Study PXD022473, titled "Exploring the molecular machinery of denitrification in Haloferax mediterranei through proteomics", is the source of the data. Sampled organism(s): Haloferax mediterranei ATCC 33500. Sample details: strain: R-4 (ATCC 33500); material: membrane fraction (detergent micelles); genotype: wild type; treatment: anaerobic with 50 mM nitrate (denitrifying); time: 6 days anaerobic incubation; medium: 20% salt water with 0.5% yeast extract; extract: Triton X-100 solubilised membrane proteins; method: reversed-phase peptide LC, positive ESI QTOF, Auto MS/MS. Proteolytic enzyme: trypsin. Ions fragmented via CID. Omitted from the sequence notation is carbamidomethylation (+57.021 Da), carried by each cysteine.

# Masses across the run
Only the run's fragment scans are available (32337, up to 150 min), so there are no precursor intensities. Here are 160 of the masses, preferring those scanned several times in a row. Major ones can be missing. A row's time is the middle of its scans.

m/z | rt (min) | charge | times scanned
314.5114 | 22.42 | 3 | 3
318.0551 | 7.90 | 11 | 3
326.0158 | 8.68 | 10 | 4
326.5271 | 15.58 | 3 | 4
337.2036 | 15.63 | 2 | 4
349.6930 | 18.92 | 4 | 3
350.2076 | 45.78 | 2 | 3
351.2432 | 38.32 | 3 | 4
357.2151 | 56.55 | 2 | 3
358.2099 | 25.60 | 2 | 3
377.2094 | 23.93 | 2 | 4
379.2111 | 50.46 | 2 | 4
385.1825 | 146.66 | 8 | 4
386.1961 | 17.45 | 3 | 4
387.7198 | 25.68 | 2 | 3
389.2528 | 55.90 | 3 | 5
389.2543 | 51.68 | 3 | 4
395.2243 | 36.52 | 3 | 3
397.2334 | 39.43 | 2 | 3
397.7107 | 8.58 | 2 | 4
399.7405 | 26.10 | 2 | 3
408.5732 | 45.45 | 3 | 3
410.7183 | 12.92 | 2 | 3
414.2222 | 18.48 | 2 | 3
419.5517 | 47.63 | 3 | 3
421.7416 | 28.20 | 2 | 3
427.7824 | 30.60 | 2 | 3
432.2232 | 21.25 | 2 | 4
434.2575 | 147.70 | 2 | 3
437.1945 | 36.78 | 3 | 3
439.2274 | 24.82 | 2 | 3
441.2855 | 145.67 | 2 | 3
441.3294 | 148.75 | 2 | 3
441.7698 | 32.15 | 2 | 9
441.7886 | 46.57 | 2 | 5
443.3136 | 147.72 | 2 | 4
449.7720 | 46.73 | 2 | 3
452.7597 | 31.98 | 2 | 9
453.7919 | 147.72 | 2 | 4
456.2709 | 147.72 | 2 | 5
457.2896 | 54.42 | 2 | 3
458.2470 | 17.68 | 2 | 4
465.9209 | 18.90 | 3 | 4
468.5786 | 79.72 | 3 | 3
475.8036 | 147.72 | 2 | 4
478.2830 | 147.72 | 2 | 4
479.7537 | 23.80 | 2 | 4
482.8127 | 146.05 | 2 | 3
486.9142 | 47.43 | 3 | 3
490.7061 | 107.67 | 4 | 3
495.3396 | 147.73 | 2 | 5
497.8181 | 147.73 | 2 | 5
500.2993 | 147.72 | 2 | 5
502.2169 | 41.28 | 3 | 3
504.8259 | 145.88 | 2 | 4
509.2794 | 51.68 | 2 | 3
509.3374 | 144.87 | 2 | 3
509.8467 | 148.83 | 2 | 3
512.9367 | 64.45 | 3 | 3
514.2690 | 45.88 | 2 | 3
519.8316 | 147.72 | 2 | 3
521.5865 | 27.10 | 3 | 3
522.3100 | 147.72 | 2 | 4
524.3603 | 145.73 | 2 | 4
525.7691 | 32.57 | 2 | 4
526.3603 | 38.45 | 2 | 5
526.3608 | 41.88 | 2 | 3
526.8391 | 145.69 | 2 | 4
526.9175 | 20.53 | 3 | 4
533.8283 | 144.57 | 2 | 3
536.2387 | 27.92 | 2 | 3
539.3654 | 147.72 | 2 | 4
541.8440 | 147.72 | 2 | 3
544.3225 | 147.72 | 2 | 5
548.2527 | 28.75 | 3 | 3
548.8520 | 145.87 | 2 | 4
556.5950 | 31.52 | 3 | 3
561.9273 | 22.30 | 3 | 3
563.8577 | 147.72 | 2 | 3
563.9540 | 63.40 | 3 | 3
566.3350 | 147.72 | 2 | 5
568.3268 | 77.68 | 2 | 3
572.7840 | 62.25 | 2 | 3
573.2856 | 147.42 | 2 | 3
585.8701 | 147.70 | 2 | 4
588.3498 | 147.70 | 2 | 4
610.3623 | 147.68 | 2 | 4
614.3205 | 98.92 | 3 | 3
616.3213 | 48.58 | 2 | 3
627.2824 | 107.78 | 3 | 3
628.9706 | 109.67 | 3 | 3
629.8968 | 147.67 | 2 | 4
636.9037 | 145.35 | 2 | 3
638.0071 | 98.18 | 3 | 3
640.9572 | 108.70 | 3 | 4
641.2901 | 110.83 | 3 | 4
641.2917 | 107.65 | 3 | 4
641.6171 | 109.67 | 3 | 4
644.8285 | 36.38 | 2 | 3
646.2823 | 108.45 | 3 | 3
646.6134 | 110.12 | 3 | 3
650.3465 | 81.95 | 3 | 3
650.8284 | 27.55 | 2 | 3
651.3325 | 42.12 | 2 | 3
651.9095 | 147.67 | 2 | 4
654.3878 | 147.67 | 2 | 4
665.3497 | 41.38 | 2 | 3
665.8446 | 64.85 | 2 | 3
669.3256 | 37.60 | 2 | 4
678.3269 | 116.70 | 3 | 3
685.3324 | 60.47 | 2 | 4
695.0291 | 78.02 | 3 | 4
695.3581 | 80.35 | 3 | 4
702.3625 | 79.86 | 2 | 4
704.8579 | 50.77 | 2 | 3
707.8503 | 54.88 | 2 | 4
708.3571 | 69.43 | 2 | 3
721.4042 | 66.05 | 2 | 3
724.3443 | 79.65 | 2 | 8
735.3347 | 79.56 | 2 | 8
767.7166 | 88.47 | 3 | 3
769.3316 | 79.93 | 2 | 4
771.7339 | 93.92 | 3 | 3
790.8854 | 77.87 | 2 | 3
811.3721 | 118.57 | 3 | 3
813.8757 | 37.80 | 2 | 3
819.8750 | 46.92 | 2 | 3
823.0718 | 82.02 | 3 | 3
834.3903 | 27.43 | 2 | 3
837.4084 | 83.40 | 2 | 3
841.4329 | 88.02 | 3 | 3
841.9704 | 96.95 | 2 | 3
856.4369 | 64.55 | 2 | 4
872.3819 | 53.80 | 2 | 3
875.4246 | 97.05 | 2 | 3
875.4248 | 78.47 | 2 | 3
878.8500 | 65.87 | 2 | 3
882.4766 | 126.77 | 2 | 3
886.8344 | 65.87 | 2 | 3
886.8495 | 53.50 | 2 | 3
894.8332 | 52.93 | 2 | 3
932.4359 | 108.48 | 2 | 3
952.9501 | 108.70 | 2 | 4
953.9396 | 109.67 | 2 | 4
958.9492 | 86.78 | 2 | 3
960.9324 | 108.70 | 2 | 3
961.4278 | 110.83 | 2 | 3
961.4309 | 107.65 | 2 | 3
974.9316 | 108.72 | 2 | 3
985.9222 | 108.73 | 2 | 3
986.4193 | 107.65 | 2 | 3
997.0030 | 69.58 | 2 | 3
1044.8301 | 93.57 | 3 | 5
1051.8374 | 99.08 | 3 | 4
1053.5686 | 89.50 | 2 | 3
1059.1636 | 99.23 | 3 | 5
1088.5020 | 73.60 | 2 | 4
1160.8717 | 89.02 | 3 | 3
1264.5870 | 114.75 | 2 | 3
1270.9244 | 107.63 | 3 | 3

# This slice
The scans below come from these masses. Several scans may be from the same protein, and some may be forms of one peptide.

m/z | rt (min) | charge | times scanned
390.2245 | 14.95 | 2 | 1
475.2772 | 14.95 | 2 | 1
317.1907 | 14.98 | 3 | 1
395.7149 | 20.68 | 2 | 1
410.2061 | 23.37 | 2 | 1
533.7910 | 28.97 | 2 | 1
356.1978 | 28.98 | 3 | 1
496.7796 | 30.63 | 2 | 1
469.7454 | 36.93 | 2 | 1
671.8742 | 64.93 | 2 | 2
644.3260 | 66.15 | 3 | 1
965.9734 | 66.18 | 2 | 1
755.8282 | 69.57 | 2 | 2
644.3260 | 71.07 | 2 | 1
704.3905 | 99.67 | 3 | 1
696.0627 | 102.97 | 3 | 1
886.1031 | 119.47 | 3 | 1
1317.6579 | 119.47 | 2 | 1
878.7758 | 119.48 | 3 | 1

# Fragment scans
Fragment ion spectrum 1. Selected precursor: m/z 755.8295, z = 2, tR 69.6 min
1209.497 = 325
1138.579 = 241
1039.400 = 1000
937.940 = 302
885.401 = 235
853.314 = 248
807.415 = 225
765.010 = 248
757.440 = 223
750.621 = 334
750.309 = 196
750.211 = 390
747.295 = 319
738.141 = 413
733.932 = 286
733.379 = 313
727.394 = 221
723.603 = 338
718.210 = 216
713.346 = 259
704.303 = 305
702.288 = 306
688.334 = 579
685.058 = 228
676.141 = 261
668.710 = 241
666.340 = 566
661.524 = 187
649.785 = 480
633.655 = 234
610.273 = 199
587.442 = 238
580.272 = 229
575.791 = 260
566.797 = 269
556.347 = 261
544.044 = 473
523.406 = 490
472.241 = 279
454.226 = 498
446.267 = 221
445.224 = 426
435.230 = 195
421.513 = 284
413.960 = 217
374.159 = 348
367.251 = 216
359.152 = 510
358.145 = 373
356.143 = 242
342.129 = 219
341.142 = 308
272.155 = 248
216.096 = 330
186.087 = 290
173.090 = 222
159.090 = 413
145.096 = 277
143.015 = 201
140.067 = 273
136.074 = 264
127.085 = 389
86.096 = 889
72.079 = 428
Identified fragments: y7 (853.314); y8 +W (1039.400); y10 +GL (1209.497); b2 +AT (173.090); b4 +EG (359.152); b4-H2O (341.142); b5-H2O (454.226); a2 (145.096); L/I immonium (86.096); W immonium (159.090)
Likeliest peptide: ATEGLWDEFGDDR, probability 90%
From: 2-oxoisovalerate dehydrogenase (pdhB1, I3R8Q7)

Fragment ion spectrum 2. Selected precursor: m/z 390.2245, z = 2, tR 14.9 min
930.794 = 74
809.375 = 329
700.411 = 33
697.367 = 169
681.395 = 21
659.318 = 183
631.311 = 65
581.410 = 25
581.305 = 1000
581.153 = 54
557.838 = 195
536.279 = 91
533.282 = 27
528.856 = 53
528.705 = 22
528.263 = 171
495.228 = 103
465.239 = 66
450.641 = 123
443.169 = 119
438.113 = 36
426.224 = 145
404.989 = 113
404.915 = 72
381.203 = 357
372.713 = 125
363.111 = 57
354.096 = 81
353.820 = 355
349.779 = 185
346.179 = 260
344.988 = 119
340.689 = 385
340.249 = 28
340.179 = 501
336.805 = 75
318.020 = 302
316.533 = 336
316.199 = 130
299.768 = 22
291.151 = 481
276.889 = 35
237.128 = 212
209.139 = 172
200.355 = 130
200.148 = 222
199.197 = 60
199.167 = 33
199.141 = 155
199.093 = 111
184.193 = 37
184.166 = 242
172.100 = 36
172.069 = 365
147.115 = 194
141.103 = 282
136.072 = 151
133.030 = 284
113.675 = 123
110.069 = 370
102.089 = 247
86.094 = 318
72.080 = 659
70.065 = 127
Identified fragments: y1 +K (147.115); y5 (581.305); y5^2 (291.151); y6^2 +V (340.689); b2 +VV (199.141); b4 +HE (465.239); b5 +A (536.279); y4-H2O (426.224); P immonium (70.065); V immonium (72.080); H immonium (110.069)
Likeliest peptide: VVHEAPK, probability 85%
From: 2-oxoisovalerate dehydrogenase (pdhB1, I3R8Q7)

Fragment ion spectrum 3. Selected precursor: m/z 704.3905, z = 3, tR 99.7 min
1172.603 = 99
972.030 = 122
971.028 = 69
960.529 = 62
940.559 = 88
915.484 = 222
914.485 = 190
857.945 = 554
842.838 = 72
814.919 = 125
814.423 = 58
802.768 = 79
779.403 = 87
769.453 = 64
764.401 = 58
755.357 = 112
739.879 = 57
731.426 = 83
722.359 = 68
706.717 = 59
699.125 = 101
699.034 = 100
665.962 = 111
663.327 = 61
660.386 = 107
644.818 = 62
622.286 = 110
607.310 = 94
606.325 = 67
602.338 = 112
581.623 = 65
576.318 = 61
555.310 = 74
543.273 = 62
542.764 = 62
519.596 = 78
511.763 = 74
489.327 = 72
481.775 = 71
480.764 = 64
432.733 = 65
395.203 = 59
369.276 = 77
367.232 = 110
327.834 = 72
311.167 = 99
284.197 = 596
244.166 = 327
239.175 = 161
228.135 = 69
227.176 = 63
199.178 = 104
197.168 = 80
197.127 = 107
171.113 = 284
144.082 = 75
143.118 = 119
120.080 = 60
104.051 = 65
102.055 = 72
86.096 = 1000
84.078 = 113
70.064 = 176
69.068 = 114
Identified fragments: y2 +PK (244.166); y6 (764.401); y8 +PV (960.529); y8^2 (480.764); y10 +PD (1172.603); y12^2 +RD (722.359); y14^2 +AI (814.423); y15^2 +S (857.945); y16^2 +I (914.485); y17^2 +L (971.028); b2 +GL (171.113); b3 +L (284.197); b11^2 (576.318); a2 (143.118); internal-PV (197.127); internal-LL-CO (199.178); internal-LL (227.176); P immonium (70.064); L/I immonium (86.096); E immonium (102.055); M immonium (104.051); F immonium (120.080)
Likeliest peptide: GLLISAIRDPDPVIFMEPK, probability 99%
From: 2-oxoisovalerate dehydrogenase (pdhB1, I3R8Q7)

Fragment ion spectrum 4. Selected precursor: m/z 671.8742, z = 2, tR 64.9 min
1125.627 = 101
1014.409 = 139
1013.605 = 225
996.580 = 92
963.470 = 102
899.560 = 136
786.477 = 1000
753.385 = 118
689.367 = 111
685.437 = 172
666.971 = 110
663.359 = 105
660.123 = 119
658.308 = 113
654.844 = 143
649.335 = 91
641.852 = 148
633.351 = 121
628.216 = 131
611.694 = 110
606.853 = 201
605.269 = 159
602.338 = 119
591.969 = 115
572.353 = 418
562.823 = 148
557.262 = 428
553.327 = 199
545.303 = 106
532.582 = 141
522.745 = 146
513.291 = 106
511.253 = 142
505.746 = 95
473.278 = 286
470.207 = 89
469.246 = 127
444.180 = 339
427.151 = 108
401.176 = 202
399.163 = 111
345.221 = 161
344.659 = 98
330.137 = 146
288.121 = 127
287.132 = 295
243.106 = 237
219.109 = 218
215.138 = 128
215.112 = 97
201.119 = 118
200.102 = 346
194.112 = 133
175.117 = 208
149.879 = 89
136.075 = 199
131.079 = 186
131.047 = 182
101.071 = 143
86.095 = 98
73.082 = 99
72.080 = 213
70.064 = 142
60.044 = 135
Identified fragments: y1 +R (175.117); y3 +AV (345.221); y4 +Q (473.278); y5 +V (572.353); y6 +I (685.437); y7 +T (786.477); y8 +L (899.560); y9 +N (1013.605); y11^2 +AQ (606.853); b1 +[Carbamyl]-S (131.047); b3 +AQ (330.137); b4 +N (444.180); b5 +L (557.262); b6 +T (658.308); y9-NH3 (996.580); y10-NH3^2 (562.823); b4-NH3 (427.151); b7-H2O (753.385); prec-NH3^2 (663.359); internal-AQ (200.102); internal-QN-CO (215.112); internal-LT (215.138); internal-QN (243.106); S immonium (60.044); V immonium (72.080); L/I immonium (86.095); Q immonium (101.071)
Likeliest peptide: [Carbamyl]-SAQNLTIVQAVR, probability 90%
From: 2-oxoisovalerate dehydrogenase (pdhB1, I3R8Q7)

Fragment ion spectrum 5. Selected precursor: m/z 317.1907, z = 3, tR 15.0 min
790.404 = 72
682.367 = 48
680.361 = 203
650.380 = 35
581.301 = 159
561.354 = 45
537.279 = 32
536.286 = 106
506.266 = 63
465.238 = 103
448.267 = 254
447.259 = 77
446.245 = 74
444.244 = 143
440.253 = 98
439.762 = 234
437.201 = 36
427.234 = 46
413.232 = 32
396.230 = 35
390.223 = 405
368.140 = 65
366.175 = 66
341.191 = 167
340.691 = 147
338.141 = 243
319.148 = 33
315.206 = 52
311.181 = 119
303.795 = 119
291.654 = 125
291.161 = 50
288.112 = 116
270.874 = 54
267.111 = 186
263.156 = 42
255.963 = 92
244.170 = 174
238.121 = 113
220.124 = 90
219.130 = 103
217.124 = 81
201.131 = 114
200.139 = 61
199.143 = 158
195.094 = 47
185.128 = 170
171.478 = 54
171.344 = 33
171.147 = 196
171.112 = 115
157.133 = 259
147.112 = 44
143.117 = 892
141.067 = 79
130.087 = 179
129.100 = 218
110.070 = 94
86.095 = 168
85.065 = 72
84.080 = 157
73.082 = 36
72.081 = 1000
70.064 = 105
Against scan 2, this peptide measures about 170.12 Da heavier. The peaks in common include that scan's y1, y5 and y6^2.
Identified fragments: y1 +K (147.112); y2 +P (244.170); y3 +A (315.206); y4 +E (444.244); y5 +H (581.301); y5^2 (291.161); y6 +V (680.361); y6^2 (340.691); y7^2 +V (390.223); y8^2 +V (439.762); b2 +AV (171.112); y1-H2O (129.100); y1-NH3 (130.087); a2 (143.117); prec-H2O^3 (311.181); internal-VV-CO (171.147); internal-VV (199.143); internal-VHE (366.175); P immonium (70.064); V immonium (72.081); K-NH3 immonium (84.080); H immonium (110.070)
Likeliest peptide: AVVVHEAPK, probability 90%
From: 2-oxoisovalerate dehydrogenase (pdhB1, I3R8Q7)

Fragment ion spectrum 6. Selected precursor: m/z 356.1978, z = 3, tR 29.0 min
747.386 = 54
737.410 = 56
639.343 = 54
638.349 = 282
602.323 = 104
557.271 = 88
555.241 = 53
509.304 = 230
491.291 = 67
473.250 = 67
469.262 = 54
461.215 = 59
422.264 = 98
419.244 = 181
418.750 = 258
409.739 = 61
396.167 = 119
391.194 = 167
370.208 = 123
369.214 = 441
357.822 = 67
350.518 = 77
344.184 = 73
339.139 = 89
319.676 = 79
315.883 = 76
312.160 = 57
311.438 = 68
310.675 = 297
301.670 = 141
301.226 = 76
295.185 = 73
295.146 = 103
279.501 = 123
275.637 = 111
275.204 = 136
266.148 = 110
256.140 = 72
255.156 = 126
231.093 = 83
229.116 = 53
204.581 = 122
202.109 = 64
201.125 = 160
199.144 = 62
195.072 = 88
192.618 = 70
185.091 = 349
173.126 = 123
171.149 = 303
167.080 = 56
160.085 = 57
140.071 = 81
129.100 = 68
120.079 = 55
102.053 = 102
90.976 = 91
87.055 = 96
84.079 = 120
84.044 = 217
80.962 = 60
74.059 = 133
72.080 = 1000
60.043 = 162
Identified fragments: y1^2 +K (74.059); y2 +K (275.204); y3 +F (422.264); y4 +S (509.304); y4^2 (255.156); y5 +E (638.349); y5^2 (319.676); y6 +V (737.410); y6^2 (369.214); y7^2 +V (418.750); y7^3 (279.501); y8^2 +T (469.262); b2 +ET (231.093); y1-H2O (129.100); y4-H2O (491.291); y5-H2O^2 (310.675); y7-H2O^2 (409.739); b3-H2O (312.160); a1 (102.053); prec-NH3^3 (350.518); internal-VV-CO (171.149); internal-VV (199.144); internal-VE (229.116); S immonium (60.043); V immonium (72.080); E-H2O immonium (84.044); K-NH3 immonium (84.079); F immonium (120.079)
Likeliest peptide: ETVVESFKK, probability 99%
From: 2-oxoisovalerate dehydrogenase (pdhB1, I3R8Q7)

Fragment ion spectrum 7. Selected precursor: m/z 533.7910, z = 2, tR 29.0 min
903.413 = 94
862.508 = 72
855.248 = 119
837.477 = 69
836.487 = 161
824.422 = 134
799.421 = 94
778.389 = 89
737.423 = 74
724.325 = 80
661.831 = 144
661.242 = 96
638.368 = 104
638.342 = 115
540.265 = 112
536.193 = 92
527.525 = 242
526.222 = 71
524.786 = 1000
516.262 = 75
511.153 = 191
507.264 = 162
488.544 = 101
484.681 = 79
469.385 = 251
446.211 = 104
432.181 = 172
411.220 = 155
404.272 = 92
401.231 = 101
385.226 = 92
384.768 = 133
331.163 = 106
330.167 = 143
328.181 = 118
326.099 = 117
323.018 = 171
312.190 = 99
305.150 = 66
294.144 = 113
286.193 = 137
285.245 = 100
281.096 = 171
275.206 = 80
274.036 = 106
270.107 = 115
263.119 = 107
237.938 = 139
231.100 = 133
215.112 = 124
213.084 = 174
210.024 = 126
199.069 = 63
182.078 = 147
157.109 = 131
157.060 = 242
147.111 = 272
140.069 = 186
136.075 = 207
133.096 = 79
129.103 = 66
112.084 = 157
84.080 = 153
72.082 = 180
The same neutral mass as scan 6, in a different charge state and at about the same time. The peaks in common include scan 6's b2, y2, y5 and y6.
Identified fragments: y1 +K (147.111); y2 +K (275.206); y5 +ESF (638.342); y6 +V (737.423); y7 +V (836.487); b2 +ET (231.100); b3 +V (330.167); y1-H2O (129.103); b2-H2O (213.084); b4-H2O (411.220); b5-H2O (540.265); prec-H2O^2 (524.786); V immonium (72.082); K-NH3 immonium (84.080)
Likeliest peptide: ETVVESFKK, probability 99%
From: 2-oxoisovalerate dehydrogenase (pdhB1, I3R8Q7)

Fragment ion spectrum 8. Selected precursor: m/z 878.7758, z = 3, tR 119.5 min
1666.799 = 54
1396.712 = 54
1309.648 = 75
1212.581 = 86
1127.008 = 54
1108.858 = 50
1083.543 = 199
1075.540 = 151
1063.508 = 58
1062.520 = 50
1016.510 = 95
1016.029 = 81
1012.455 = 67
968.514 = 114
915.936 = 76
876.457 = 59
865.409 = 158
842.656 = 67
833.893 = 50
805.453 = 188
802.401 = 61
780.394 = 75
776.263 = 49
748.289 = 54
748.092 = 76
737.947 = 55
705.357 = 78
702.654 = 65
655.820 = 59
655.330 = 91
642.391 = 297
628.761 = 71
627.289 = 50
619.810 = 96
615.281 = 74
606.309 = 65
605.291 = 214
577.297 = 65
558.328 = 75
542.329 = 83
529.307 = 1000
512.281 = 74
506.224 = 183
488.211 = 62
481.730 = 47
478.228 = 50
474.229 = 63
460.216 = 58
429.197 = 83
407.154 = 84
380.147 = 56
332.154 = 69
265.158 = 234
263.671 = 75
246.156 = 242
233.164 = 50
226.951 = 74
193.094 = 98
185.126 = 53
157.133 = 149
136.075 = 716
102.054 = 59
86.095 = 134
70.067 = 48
Identified fragments: y2 +AR (246.156); y5 +PSV (529.307); y5^2 (265.158); y6 +L (642.391); y7 +Y (805.453); y8 +Y (968.514); y9 +D (1083.543); y10 +E (1212.581); y12 +AL (1396.712); y13^2 +Y (780.394); b5 (506.224); b6 +V (605.291); b8 +PY (865.409); b10 +PL (1075.540); b12 +YA (1309.648); b15 +LED (1666.799); y5-NH3 (512.281); y15-H2O^2 (876.457); b5-H2O (488.211); a5 (478.228); a6 (577.297); internal-AL-CO (157.133); internal-AL (185.126); internal-AGYD (407.154); internal-ALED (429.197); internal-PLYAL (558.328); internal-PYPLYA (705.357); P immonium (70.067); L/I immonium (86.095); E immonium (102.054); Y immonium (136.075)
Likeliest peptide: VAGYDVPYPLYALEDYYLPSVAR, probability 99%
From: 2-oxoisovalerate dehydrogenase (pdhB1, I3R8Q7)

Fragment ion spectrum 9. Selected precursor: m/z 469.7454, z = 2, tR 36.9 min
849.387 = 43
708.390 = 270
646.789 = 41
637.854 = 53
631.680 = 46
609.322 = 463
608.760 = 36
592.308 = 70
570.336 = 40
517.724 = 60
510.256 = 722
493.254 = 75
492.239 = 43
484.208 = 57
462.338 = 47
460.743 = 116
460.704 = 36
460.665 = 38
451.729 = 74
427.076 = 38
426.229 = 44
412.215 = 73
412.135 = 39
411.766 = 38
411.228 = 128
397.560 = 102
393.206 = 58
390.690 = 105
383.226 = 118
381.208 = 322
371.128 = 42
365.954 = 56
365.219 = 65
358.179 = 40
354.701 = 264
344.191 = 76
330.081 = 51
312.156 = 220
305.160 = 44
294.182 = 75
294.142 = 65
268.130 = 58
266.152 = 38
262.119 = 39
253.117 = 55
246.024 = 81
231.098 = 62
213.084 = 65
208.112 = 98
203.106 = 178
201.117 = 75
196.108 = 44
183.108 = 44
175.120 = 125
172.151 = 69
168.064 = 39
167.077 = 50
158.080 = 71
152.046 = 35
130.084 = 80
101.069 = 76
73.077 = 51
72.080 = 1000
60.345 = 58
Relative to scan 7, this peptide measures about 128.09 Da lighter. The peaks in common include that scan's b2. Moved by the same mass: that scan's y5 to 510.256 (y4 here), y6 to 609.322 (y5 here), y7 to 708.390 (y6 here).
Identified fragments: y2 +FK (294.182); y3 +S (381.208); y4 +E (510.256); y5 +V (609.322); y6 +V (708.390); y6^2 (354.701); b2 +ET (231.098); y1-NH3 (130.084); y4-H2O (492.239); y5-NH3 (592.308); b2-H2O (213.084); b3-H2O (312.156); b4-H2O (411.228); a2 (203.106); prec-H2O^2 (460.743); V immonium (72.080)
Likeliest peptide: ETVVESFK, probability 99%
From: 2-oxoisovalerate dehydrogenase (pdhB1, I3R8Q7)

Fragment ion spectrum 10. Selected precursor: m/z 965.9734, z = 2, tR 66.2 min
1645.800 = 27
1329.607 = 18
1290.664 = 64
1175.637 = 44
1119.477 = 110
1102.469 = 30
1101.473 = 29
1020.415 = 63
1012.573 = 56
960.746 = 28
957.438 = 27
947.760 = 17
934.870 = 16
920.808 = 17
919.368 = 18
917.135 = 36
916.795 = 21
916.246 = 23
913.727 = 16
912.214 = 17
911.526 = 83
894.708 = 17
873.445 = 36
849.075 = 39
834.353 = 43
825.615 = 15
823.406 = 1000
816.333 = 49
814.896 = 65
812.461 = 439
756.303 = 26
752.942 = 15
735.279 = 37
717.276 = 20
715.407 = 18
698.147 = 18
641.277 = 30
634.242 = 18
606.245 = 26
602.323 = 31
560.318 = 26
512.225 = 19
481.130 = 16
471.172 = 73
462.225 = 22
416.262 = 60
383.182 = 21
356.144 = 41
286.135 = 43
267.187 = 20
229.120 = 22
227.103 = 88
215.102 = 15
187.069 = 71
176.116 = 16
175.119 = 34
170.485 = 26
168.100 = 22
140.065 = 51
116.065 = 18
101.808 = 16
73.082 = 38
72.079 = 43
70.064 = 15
Identified fragments: y1 +R (175.119); y4 +AAV (416.262); y6 +GE (602.323); y7 +I (715.407); y8 +P (812.461); y9 +V (911.526); y10 +T (1012.573); y11 +Y (1175.637); y12 +D (1290.664); y15 +PEE (1645.800); y15^2 (823.406); b2 +GE (187.069); b3 +V (286.135); b6 +PEE (641.277); b7 +D (756.303); b8 +Y (919.368); b9 +T (1020.415); b10 +V (1119.477); b12 +PI (1329.607); y15-NH3^2 (814.896); b10-H2O (1101.473); internal-PE (227.103); internal-PEE (356.144); internal-PEED (471.172); internal-PEEDYT (735.279); P immonium (70.064); V immonium (72.079); b10-H2O 13C (1102.469)
Likeliest peptide: GEVPEEDYTVPIGEAAVR, probability 99%
From: 2-oxoisovalerate dehydrogenase (pdhB1, I3R8Q7)

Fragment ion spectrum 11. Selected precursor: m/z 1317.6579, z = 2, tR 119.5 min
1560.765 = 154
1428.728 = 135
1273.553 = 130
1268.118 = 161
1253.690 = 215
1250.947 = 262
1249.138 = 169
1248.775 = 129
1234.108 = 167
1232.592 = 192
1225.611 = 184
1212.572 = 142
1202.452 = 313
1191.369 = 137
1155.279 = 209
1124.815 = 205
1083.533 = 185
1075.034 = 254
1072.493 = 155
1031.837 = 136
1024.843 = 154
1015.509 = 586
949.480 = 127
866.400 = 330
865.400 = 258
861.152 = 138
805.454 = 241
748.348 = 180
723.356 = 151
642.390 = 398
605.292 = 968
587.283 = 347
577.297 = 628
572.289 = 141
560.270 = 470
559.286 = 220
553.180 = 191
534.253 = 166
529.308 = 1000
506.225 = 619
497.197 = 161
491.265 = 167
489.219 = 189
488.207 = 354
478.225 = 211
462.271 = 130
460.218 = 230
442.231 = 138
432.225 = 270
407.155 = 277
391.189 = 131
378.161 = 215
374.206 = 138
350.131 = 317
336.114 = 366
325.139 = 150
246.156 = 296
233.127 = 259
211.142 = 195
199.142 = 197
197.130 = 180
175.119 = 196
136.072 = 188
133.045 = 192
The same neutral mass as scan 8, in a different charge state and at about the same time. Recurring here: that scan's b6, b8, y2, y5, y6, y7, y9 and y10.
Identified fragments: y1 +R (175.119); y2 +A (246.156); y5 +PSV (529.308); y6 +L (642.390); y7 +Y (805.454); y9 +DY (1083.533); y10 +E (1212.572); y17^2 (1015.509); y21^2 (1232.592); y22^2 +A (1268.118); b4 (391.189); b5 +D (506.225); b6 +V (605.292); b8 +PY (865.400); b5-H2O (488.207); b6-H2O (587.283); a5 (478.225); a6 (577.297); internal-YPL (374.206); internal-AGYD (407.155); Y immonium (136.072)
Likeliest peptide: VAGYDVPYPLYALEDYYLPSVAR, probability 99%
From: 2-oxoisovalerate dehydrogenase (pdhB1, I3R8Q7)

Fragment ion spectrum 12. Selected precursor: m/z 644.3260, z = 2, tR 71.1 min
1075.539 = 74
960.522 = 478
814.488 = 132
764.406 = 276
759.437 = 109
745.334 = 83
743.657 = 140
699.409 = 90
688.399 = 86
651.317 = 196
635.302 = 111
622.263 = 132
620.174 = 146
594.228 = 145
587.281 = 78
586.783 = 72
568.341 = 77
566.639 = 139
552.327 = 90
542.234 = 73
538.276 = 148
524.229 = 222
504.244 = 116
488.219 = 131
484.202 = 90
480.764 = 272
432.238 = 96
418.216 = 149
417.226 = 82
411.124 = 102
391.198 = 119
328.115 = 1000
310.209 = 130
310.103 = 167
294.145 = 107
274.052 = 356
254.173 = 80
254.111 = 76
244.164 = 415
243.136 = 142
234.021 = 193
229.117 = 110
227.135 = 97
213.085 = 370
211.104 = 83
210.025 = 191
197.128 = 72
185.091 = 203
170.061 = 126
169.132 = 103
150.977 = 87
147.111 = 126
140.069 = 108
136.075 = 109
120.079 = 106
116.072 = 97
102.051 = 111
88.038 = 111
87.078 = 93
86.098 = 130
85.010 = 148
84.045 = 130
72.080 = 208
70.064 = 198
Against scan 3, the neutral mass is about 823.51 Da lighter. Shared peaks include scan 3's y2, y6, y8 and y8^2.
Identified fragments: y1 +K (147.111); y2 +P (244.164); y4 +ME (504.244); y5 +F (651.317); y6 +I (764.406); y7^2 +V (432.238); y8 +P (960.522); y8^2 (480.764); y9 +D (1075.539); y9^2 (538.276); b2 +DP (213.085); b3 +D (328.115); b5 +PV (524.229); y2-NH3 (227.135); b3-H2O (310.103); a1 (88.038); a2 (185.091); prec-H2O^2 (635.302); internal-PV-CO (169.132); internal-PV (197.128); internal-PVI (310.209); P immonium (70.064); V immonium (72.080); E-H2O immonium (84.045); L/I immonium (86.098); F immonium (120.079)
Likeliest peptide: DPDPVIFMEPK, probability 90%
From: 2-oxoisovalerate dehydrogenase (pdhB1, I3R8Q7)

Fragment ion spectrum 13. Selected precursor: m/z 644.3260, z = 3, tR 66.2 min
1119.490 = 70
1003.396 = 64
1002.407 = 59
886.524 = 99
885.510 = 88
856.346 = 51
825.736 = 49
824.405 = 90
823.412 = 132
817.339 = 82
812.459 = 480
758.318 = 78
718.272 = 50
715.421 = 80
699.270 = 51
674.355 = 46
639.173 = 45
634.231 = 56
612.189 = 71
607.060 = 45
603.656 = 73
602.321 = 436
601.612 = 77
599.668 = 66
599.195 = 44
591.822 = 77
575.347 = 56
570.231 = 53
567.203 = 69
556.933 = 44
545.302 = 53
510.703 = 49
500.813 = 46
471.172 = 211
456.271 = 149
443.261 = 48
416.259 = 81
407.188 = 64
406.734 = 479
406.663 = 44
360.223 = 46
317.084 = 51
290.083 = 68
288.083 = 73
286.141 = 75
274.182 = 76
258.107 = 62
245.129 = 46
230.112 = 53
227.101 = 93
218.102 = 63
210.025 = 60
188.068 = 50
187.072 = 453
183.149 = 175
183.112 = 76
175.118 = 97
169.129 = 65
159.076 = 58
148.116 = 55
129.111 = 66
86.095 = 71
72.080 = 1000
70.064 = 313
The same neutral mass as scan 10, in a different charge state and at about the same time. Shared peaks include that scan's b3, b10, y1, y4, y6, y7, y8 and y15^2.
Identified fragments: y1 +R (175.118); y2 +V (274.182); y4 +AA (416.259); y5 +E (545.302); y6 +G (602.321); y7 +I (715.421); y8 +P (812.459); y8^2 (406.734); y9^2 +V (456.271); y15^2 (823.412); b2 +GE (187.072); b3 +V (286.141); b10 (1119.490); b9-H2O (1002.407); a2 (159.076); internal-PE (227.101); internal-GEA (258.107); internal-PEED (471.172); internal-PEEDY (634.231); P immonium (70.064); V immonium (72.080); L/I immonium (86.095)
Likeliest peptide: GEVPEEDYTVPIGEAAVR, probability 90%
From: 2-oxoisovalerate dehydrogenase (pdhB1, I3R8Q7)

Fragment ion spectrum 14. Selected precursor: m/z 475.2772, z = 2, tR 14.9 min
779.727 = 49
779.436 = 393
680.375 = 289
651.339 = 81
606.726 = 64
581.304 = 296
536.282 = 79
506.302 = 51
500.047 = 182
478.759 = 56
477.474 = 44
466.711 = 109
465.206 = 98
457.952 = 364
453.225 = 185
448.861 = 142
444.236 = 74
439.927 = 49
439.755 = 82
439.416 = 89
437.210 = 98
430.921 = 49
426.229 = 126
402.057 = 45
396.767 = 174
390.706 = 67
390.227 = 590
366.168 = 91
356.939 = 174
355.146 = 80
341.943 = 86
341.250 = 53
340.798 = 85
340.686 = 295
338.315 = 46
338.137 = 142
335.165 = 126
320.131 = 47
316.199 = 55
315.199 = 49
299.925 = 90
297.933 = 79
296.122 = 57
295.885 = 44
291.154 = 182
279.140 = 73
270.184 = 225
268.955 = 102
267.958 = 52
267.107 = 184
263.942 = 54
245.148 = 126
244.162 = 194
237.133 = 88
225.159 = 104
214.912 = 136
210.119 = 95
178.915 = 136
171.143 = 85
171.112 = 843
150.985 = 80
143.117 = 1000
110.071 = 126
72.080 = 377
Same neutral mass as scan 5, at another charge and at about the same time. Shared peaks include scan 5's y3, y4, y5, y5^2, y6, y6^2, y7^2 and y8^2.
Identified fragments: y2 +PK (244.162); y3 +A (315.199); y4 +E (444.236); y5 +H (581.304); y5^2 (291.154); y6 +V (680.375); y6^2 (340.686); y7 +V (779.436); y7^2 (390.227); y8^2 +V (439.755); b2 +AV (171.112); b3 +V (270.184); b5 +VH (506.302); y4-H2O (426.229); a2 (143.117); internal-VH (237.133); internal-HE (267.107); internal-VHEA (437.210); V immonium (72.080); H immonium (110.071)
Likeliest peptide: AVVVHEAPK, probability 99%
From: 2-oxoisovalerate dehydrogenase (pdhB1, I3R8Q7)

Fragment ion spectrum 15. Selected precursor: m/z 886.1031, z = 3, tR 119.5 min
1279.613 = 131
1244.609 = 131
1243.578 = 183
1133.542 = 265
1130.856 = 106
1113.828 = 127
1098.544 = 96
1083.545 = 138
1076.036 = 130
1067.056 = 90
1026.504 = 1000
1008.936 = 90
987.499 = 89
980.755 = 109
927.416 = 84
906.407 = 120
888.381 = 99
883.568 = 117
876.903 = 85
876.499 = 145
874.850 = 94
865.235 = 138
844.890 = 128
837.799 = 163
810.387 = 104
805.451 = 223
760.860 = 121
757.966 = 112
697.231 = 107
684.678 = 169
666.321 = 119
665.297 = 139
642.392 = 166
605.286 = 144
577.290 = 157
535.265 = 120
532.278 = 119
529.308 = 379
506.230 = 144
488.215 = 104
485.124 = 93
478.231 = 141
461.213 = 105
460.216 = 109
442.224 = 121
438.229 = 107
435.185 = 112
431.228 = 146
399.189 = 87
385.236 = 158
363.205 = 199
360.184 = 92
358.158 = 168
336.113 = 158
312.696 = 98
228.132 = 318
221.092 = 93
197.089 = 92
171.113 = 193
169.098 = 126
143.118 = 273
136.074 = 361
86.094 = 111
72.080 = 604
Identified fragments: y5 (529.308); y6 +L (642.392); y7 +Y (805.451); y9 +DY (1083.545); y17^2 (1026.504); y18^2 +V (1076.036); y19^2 +D (1133.542); y20^3 +Y (810.387); y21^2 +G (1243.578); b2 +VA (171.113); b3 +G (228.132); b5 +YD (506.230); b6 +V (605.286); y6-H2O^2 (312.696); b5-H2O (488.215); a2 (143.118); internal-GY (221.092); internal-GYDV (435.185); V immonium (72.080); L/I immonium (86.094); Y immonium (136.074)
Likeliest peptide: VAGYDVPYPLYALEDYYLPSVAR + a sodium ion in place of a proton (+21.982 Da) (site open), probability 40%
From: 2-oxoisovalerate dehydrogenase (pdhB1, I3R8Q7), if the peptide is right

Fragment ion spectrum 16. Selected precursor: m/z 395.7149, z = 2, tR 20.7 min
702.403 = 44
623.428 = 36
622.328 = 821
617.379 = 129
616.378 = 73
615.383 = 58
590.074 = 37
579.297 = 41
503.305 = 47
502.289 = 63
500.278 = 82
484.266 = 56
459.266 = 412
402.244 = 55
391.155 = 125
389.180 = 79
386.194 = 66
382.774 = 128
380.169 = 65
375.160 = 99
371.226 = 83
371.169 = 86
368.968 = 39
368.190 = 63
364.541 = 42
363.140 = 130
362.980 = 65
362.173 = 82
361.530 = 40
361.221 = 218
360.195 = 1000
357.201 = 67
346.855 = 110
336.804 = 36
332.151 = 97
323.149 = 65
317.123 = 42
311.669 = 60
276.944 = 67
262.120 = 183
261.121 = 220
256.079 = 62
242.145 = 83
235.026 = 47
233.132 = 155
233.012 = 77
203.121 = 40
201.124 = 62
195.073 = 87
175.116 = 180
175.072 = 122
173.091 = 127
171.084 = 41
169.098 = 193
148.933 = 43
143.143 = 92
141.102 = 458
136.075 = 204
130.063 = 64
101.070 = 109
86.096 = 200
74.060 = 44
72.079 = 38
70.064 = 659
Identified fragments: y1 +R (175.116); y4 +GGI (402.244); y5 +G (459.266); y6 +Y (622.328); y6^2 (311.669); y7^2 +P (360.195); b2 +AP (169.098); b4 +YG (389.180); b4-H2O (371.169); a2 (141.102); internal-PY (261.121); P immonium (70.064); L/I immonium (86.096); Y immonium (136.075)
Likeliest peptide: APYGGGIR, probability 99%
From: 2-oxoisovalerate dehydrogenase (pdhB1, I3R8Q7)

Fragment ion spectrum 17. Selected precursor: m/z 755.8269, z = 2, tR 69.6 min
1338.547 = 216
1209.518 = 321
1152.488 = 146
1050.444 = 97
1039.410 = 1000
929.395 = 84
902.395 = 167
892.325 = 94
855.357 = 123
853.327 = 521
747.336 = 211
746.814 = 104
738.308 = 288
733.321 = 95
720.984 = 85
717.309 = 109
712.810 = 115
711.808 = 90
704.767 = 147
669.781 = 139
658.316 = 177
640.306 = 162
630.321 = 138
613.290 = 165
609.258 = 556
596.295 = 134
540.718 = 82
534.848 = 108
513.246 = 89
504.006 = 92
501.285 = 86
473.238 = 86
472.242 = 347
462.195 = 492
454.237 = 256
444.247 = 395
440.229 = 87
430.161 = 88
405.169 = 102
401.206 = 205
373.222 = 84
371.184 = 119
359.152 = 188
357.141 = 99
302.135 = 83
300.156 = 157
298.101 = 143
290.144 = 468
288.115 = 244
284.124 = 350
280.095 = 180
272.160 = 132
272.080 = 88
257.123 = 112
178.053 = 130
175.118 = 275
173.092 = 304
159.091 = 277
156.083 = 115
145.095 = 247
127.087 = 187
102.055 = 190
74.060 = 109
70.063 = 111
Same precursor as scan 1 and at about the same time. Shared peaks include scan 1's b2, b4, y7, y8 and y10.
Identified fragments: y1 +R (175.118); y2 +D (290.144); y3 +D (405.169); y4 +G (462.195); y5 +F (609.258); y6 +E (738.308); y7 +D (853.327); y8 +W (1039.410); y9 +L (1152.488); y10 +G (1209.518); y11 +E (1338.547); y11^2 (669.781); b2 +AT (173.092); b3 +E (302.135); b4 +G (359.152); b5 +L (472.242); b6 +W (658.316); b8 +DE (902.395); b3-H2O (284.124); b5-H2O (454.237); b6-H2O (640.306); a2 (145.095); a5 (444.247); a6 (630.321); prec-H2O^2 (746.814); internal-EGL (300.156); T immonium (74.060); E immonium (102.055); W immonium (159.091)
Likeliest peptide: ATEGLWDEFGDDR, probability 99%
From: 2-oxoisovalerate dehydrogenase (pdhB1, I3R8Q7)

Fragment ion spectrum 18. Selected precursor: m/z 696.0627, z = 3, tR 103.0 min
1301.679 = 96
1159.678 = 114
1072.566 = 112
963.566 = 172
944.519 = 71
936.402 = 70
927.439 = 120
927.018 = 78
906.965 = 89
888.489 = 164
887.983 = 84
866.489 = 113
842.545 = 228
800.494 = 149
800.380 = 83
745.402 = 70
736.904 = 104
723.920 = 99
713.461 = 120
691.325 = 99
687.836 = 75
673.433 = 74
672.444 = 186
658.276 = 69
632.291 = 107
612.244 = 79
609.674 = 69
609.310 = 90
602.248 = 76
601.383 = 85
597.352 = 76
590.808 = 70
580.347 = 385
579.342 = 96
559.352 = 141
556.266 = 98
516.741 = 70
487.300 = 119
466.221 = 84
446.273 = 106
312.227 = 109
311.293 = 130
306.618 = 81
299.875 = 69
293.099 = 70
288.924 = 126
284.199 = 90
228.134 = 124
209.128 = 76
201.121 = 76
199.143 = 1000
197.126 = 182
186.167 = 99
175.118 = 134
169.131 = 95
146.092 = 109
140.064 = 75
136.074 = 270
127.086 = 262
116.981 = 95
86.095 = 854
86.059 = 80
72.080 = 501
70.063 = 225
Identified fragments: y1 +R (175.118); y4 +SAI (446.273); y5 +I (559.352); y6 +L (672.444); y8 +GL (842.545); y16^2 (887.983); y17^2 +I (944.519); b2 +VV (199.143); b3 +I (312.227); b6 +PST (597.352); b12 (1301.679); y13-NH3^2 (736.904); b6-H2O (579.342); internal-IS (201.121); P immonium (70.063); V immonium (72.080); L/I immonium (86.095); Y immonium (136.074); y16^2 13C (888.489)
Likeliest peptide: VVIPSTPYDTK[Carbamyl]GLLISAIR, probability 80%
From: 2-oxoisovalerate dehydrogenase (pdhB1, I3R8Q7), if the peptide is right

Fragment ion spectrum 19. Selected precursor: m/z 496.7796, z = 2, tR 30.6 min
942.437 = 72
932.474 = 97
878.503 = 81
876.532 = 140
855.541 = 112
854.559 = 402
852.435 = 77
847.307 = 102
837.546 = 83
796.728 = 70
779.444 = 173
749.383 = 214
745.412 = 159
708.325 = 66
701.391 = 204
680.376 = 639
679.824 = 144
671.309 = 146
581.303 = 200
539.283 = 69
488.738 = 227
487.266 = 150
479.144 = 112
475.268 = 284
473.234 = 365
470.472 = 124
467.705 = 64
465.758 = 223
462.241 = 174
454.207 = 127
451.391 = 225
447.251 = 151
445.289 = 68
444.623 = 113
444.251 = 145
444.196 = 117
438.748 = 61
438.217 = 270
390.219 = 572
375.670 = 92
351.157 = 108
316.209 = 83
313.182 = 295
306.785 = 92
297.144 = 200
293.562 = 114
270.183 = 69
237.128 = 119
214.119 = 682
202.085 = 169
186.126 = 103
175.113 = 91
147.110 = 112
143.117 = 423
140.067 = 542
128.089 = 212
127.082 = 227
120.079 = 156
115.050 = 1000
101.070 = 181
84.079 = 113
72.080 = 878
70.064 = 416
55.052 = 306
Relative to scan 5, this peptide measures about 42.99 Da heavier. Shared peaks include scan 5's y4, y5, y6 and y7^2.
Identified fragments: y4 (444.251); y5 +H (581.303); y6 +V (680.376); y7 +V (779.444); y7^2 (390.219); y8 +V (878.503); b1 +[Carbamyl]-A (115.050); b2 +V (214.119); b3 +V (313.182); b7 (749.383); a2 (186.126); P immonium (70.064); V immonium (72.080); K-NH3 immonium (84.079)
Likeliest peptide: [Carbamyl]-AVVVHEAPK, probability 85%
From: 2-oxoisovalerate dehydrogenase (pdhB1, I3R8Q7)

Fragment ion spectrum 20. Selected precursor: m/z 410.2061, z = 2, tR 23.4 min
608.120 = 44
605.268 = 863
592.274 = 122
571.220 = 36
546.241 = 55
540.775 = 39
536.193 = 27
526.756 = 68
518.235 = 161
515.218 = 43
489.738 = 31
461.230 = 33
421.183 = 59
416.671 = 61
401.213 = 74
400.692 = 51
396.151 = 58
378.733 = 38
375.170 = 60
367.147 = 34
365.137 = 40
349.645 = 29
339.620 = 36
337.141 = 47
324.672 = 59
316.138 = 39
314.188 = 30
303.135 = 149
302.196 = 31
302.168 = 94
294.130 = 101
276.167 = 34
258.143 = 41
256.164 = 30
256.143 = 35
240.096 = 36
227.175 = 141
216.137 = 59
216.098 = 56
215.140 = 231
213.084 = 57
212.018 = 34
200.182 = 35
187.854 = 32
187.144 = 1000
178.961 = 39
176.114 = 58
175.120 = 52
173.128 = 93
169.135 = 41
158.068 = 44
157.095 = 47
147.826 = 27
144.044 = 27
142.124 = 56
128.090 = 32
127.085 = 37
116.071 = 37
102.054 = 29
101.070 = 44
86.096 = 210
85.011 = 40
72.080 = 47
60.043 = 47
Identified fragments: y1 +R (175.120); y3 +MD (421.183); y4 +P (518.235); y5 +S (605.268); y5^2 (303.135); b2 +TI (215.140); b3 +S (302.168); y5-H2O^2 (294.130); a2 (187.144); S immonium (60.043); L/I immonium (86.096)
Likeliest peptide: TISPMDR, probability 90%
From: 2-oxoisovalerate dehydrogenase (pdhB1, I3R8Q7)

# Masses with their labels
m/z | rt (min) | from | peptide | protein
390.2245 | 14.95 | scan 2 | VVHEAPK | pdhB1
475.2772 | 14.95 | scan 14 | AVVVHEAPK | pdhB1
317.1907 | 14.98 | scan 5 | AVVVHEAPK | pdhB1
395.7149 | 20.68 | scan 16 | APYGGGIR | pdhB1
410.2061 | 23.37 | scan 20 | TISPMDR | pdhB1
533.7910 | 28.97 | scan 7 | ETVVESFKK | pdhB1
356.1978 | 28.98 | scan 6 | ETVVESFKK | pdhB1
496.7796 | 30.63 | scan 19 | [Carbamyl]-AVVVHEAPK | pdhB1
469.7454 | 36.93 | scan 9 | ETVVESFK | pdhB1
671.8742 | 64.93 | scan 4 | [Carbamyl]-SAQNLTIVQAVR | pdhB1
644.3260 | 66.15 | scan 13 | GEVPEEDYTVPIGEAAVR | pdhB1
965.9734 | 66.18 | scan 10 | GEVPEEDYTVPIGEAAVR | pdhB1
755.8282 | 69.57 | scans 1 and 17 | ATEGLWDEFGDDR | pdhB1
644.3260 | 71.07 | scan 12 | DPDPVIFMEPK | pdhB1
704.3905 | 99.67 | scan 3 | GLLISAIRDPDPVIFMEPK | pdhB1
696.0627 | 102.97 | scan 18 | VVIPSTPYDTK[Carbamyl]GLLISAIR (uncertain) | pdhB1, if the peptide is right
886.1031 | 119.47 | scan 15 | VAGYDVPYPLYALEDYYLPSVAR and a sodium ion in place of a proton (+21.982 Da), position not fixed by the fragments (only a guess) | pdhB1, if the peptide is right
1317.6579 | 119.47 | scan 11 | VAGYDVPYPLYALEDYYLPSVAR | pdhB1
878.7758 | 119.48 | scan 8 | VAGYDVPYPLYALEDYYLPSVAR | pdhB1

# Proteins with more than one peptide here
- Scans 1, 2, 3, 4, 5, 6, 7, 8, 9, 10, 11, 12, 13, 14, 16, 17, 19 and 20: 12 peptides of 2-oxoisovalerate dehydrogenase (pdhB1, I3R8Q7). These scans cover residues 2-13, 42-54, 119-126, 158-176, 184-201, 240-255, 259-267 and 294-316 of its 327 residues. Scans 15 and 18 may belong here too.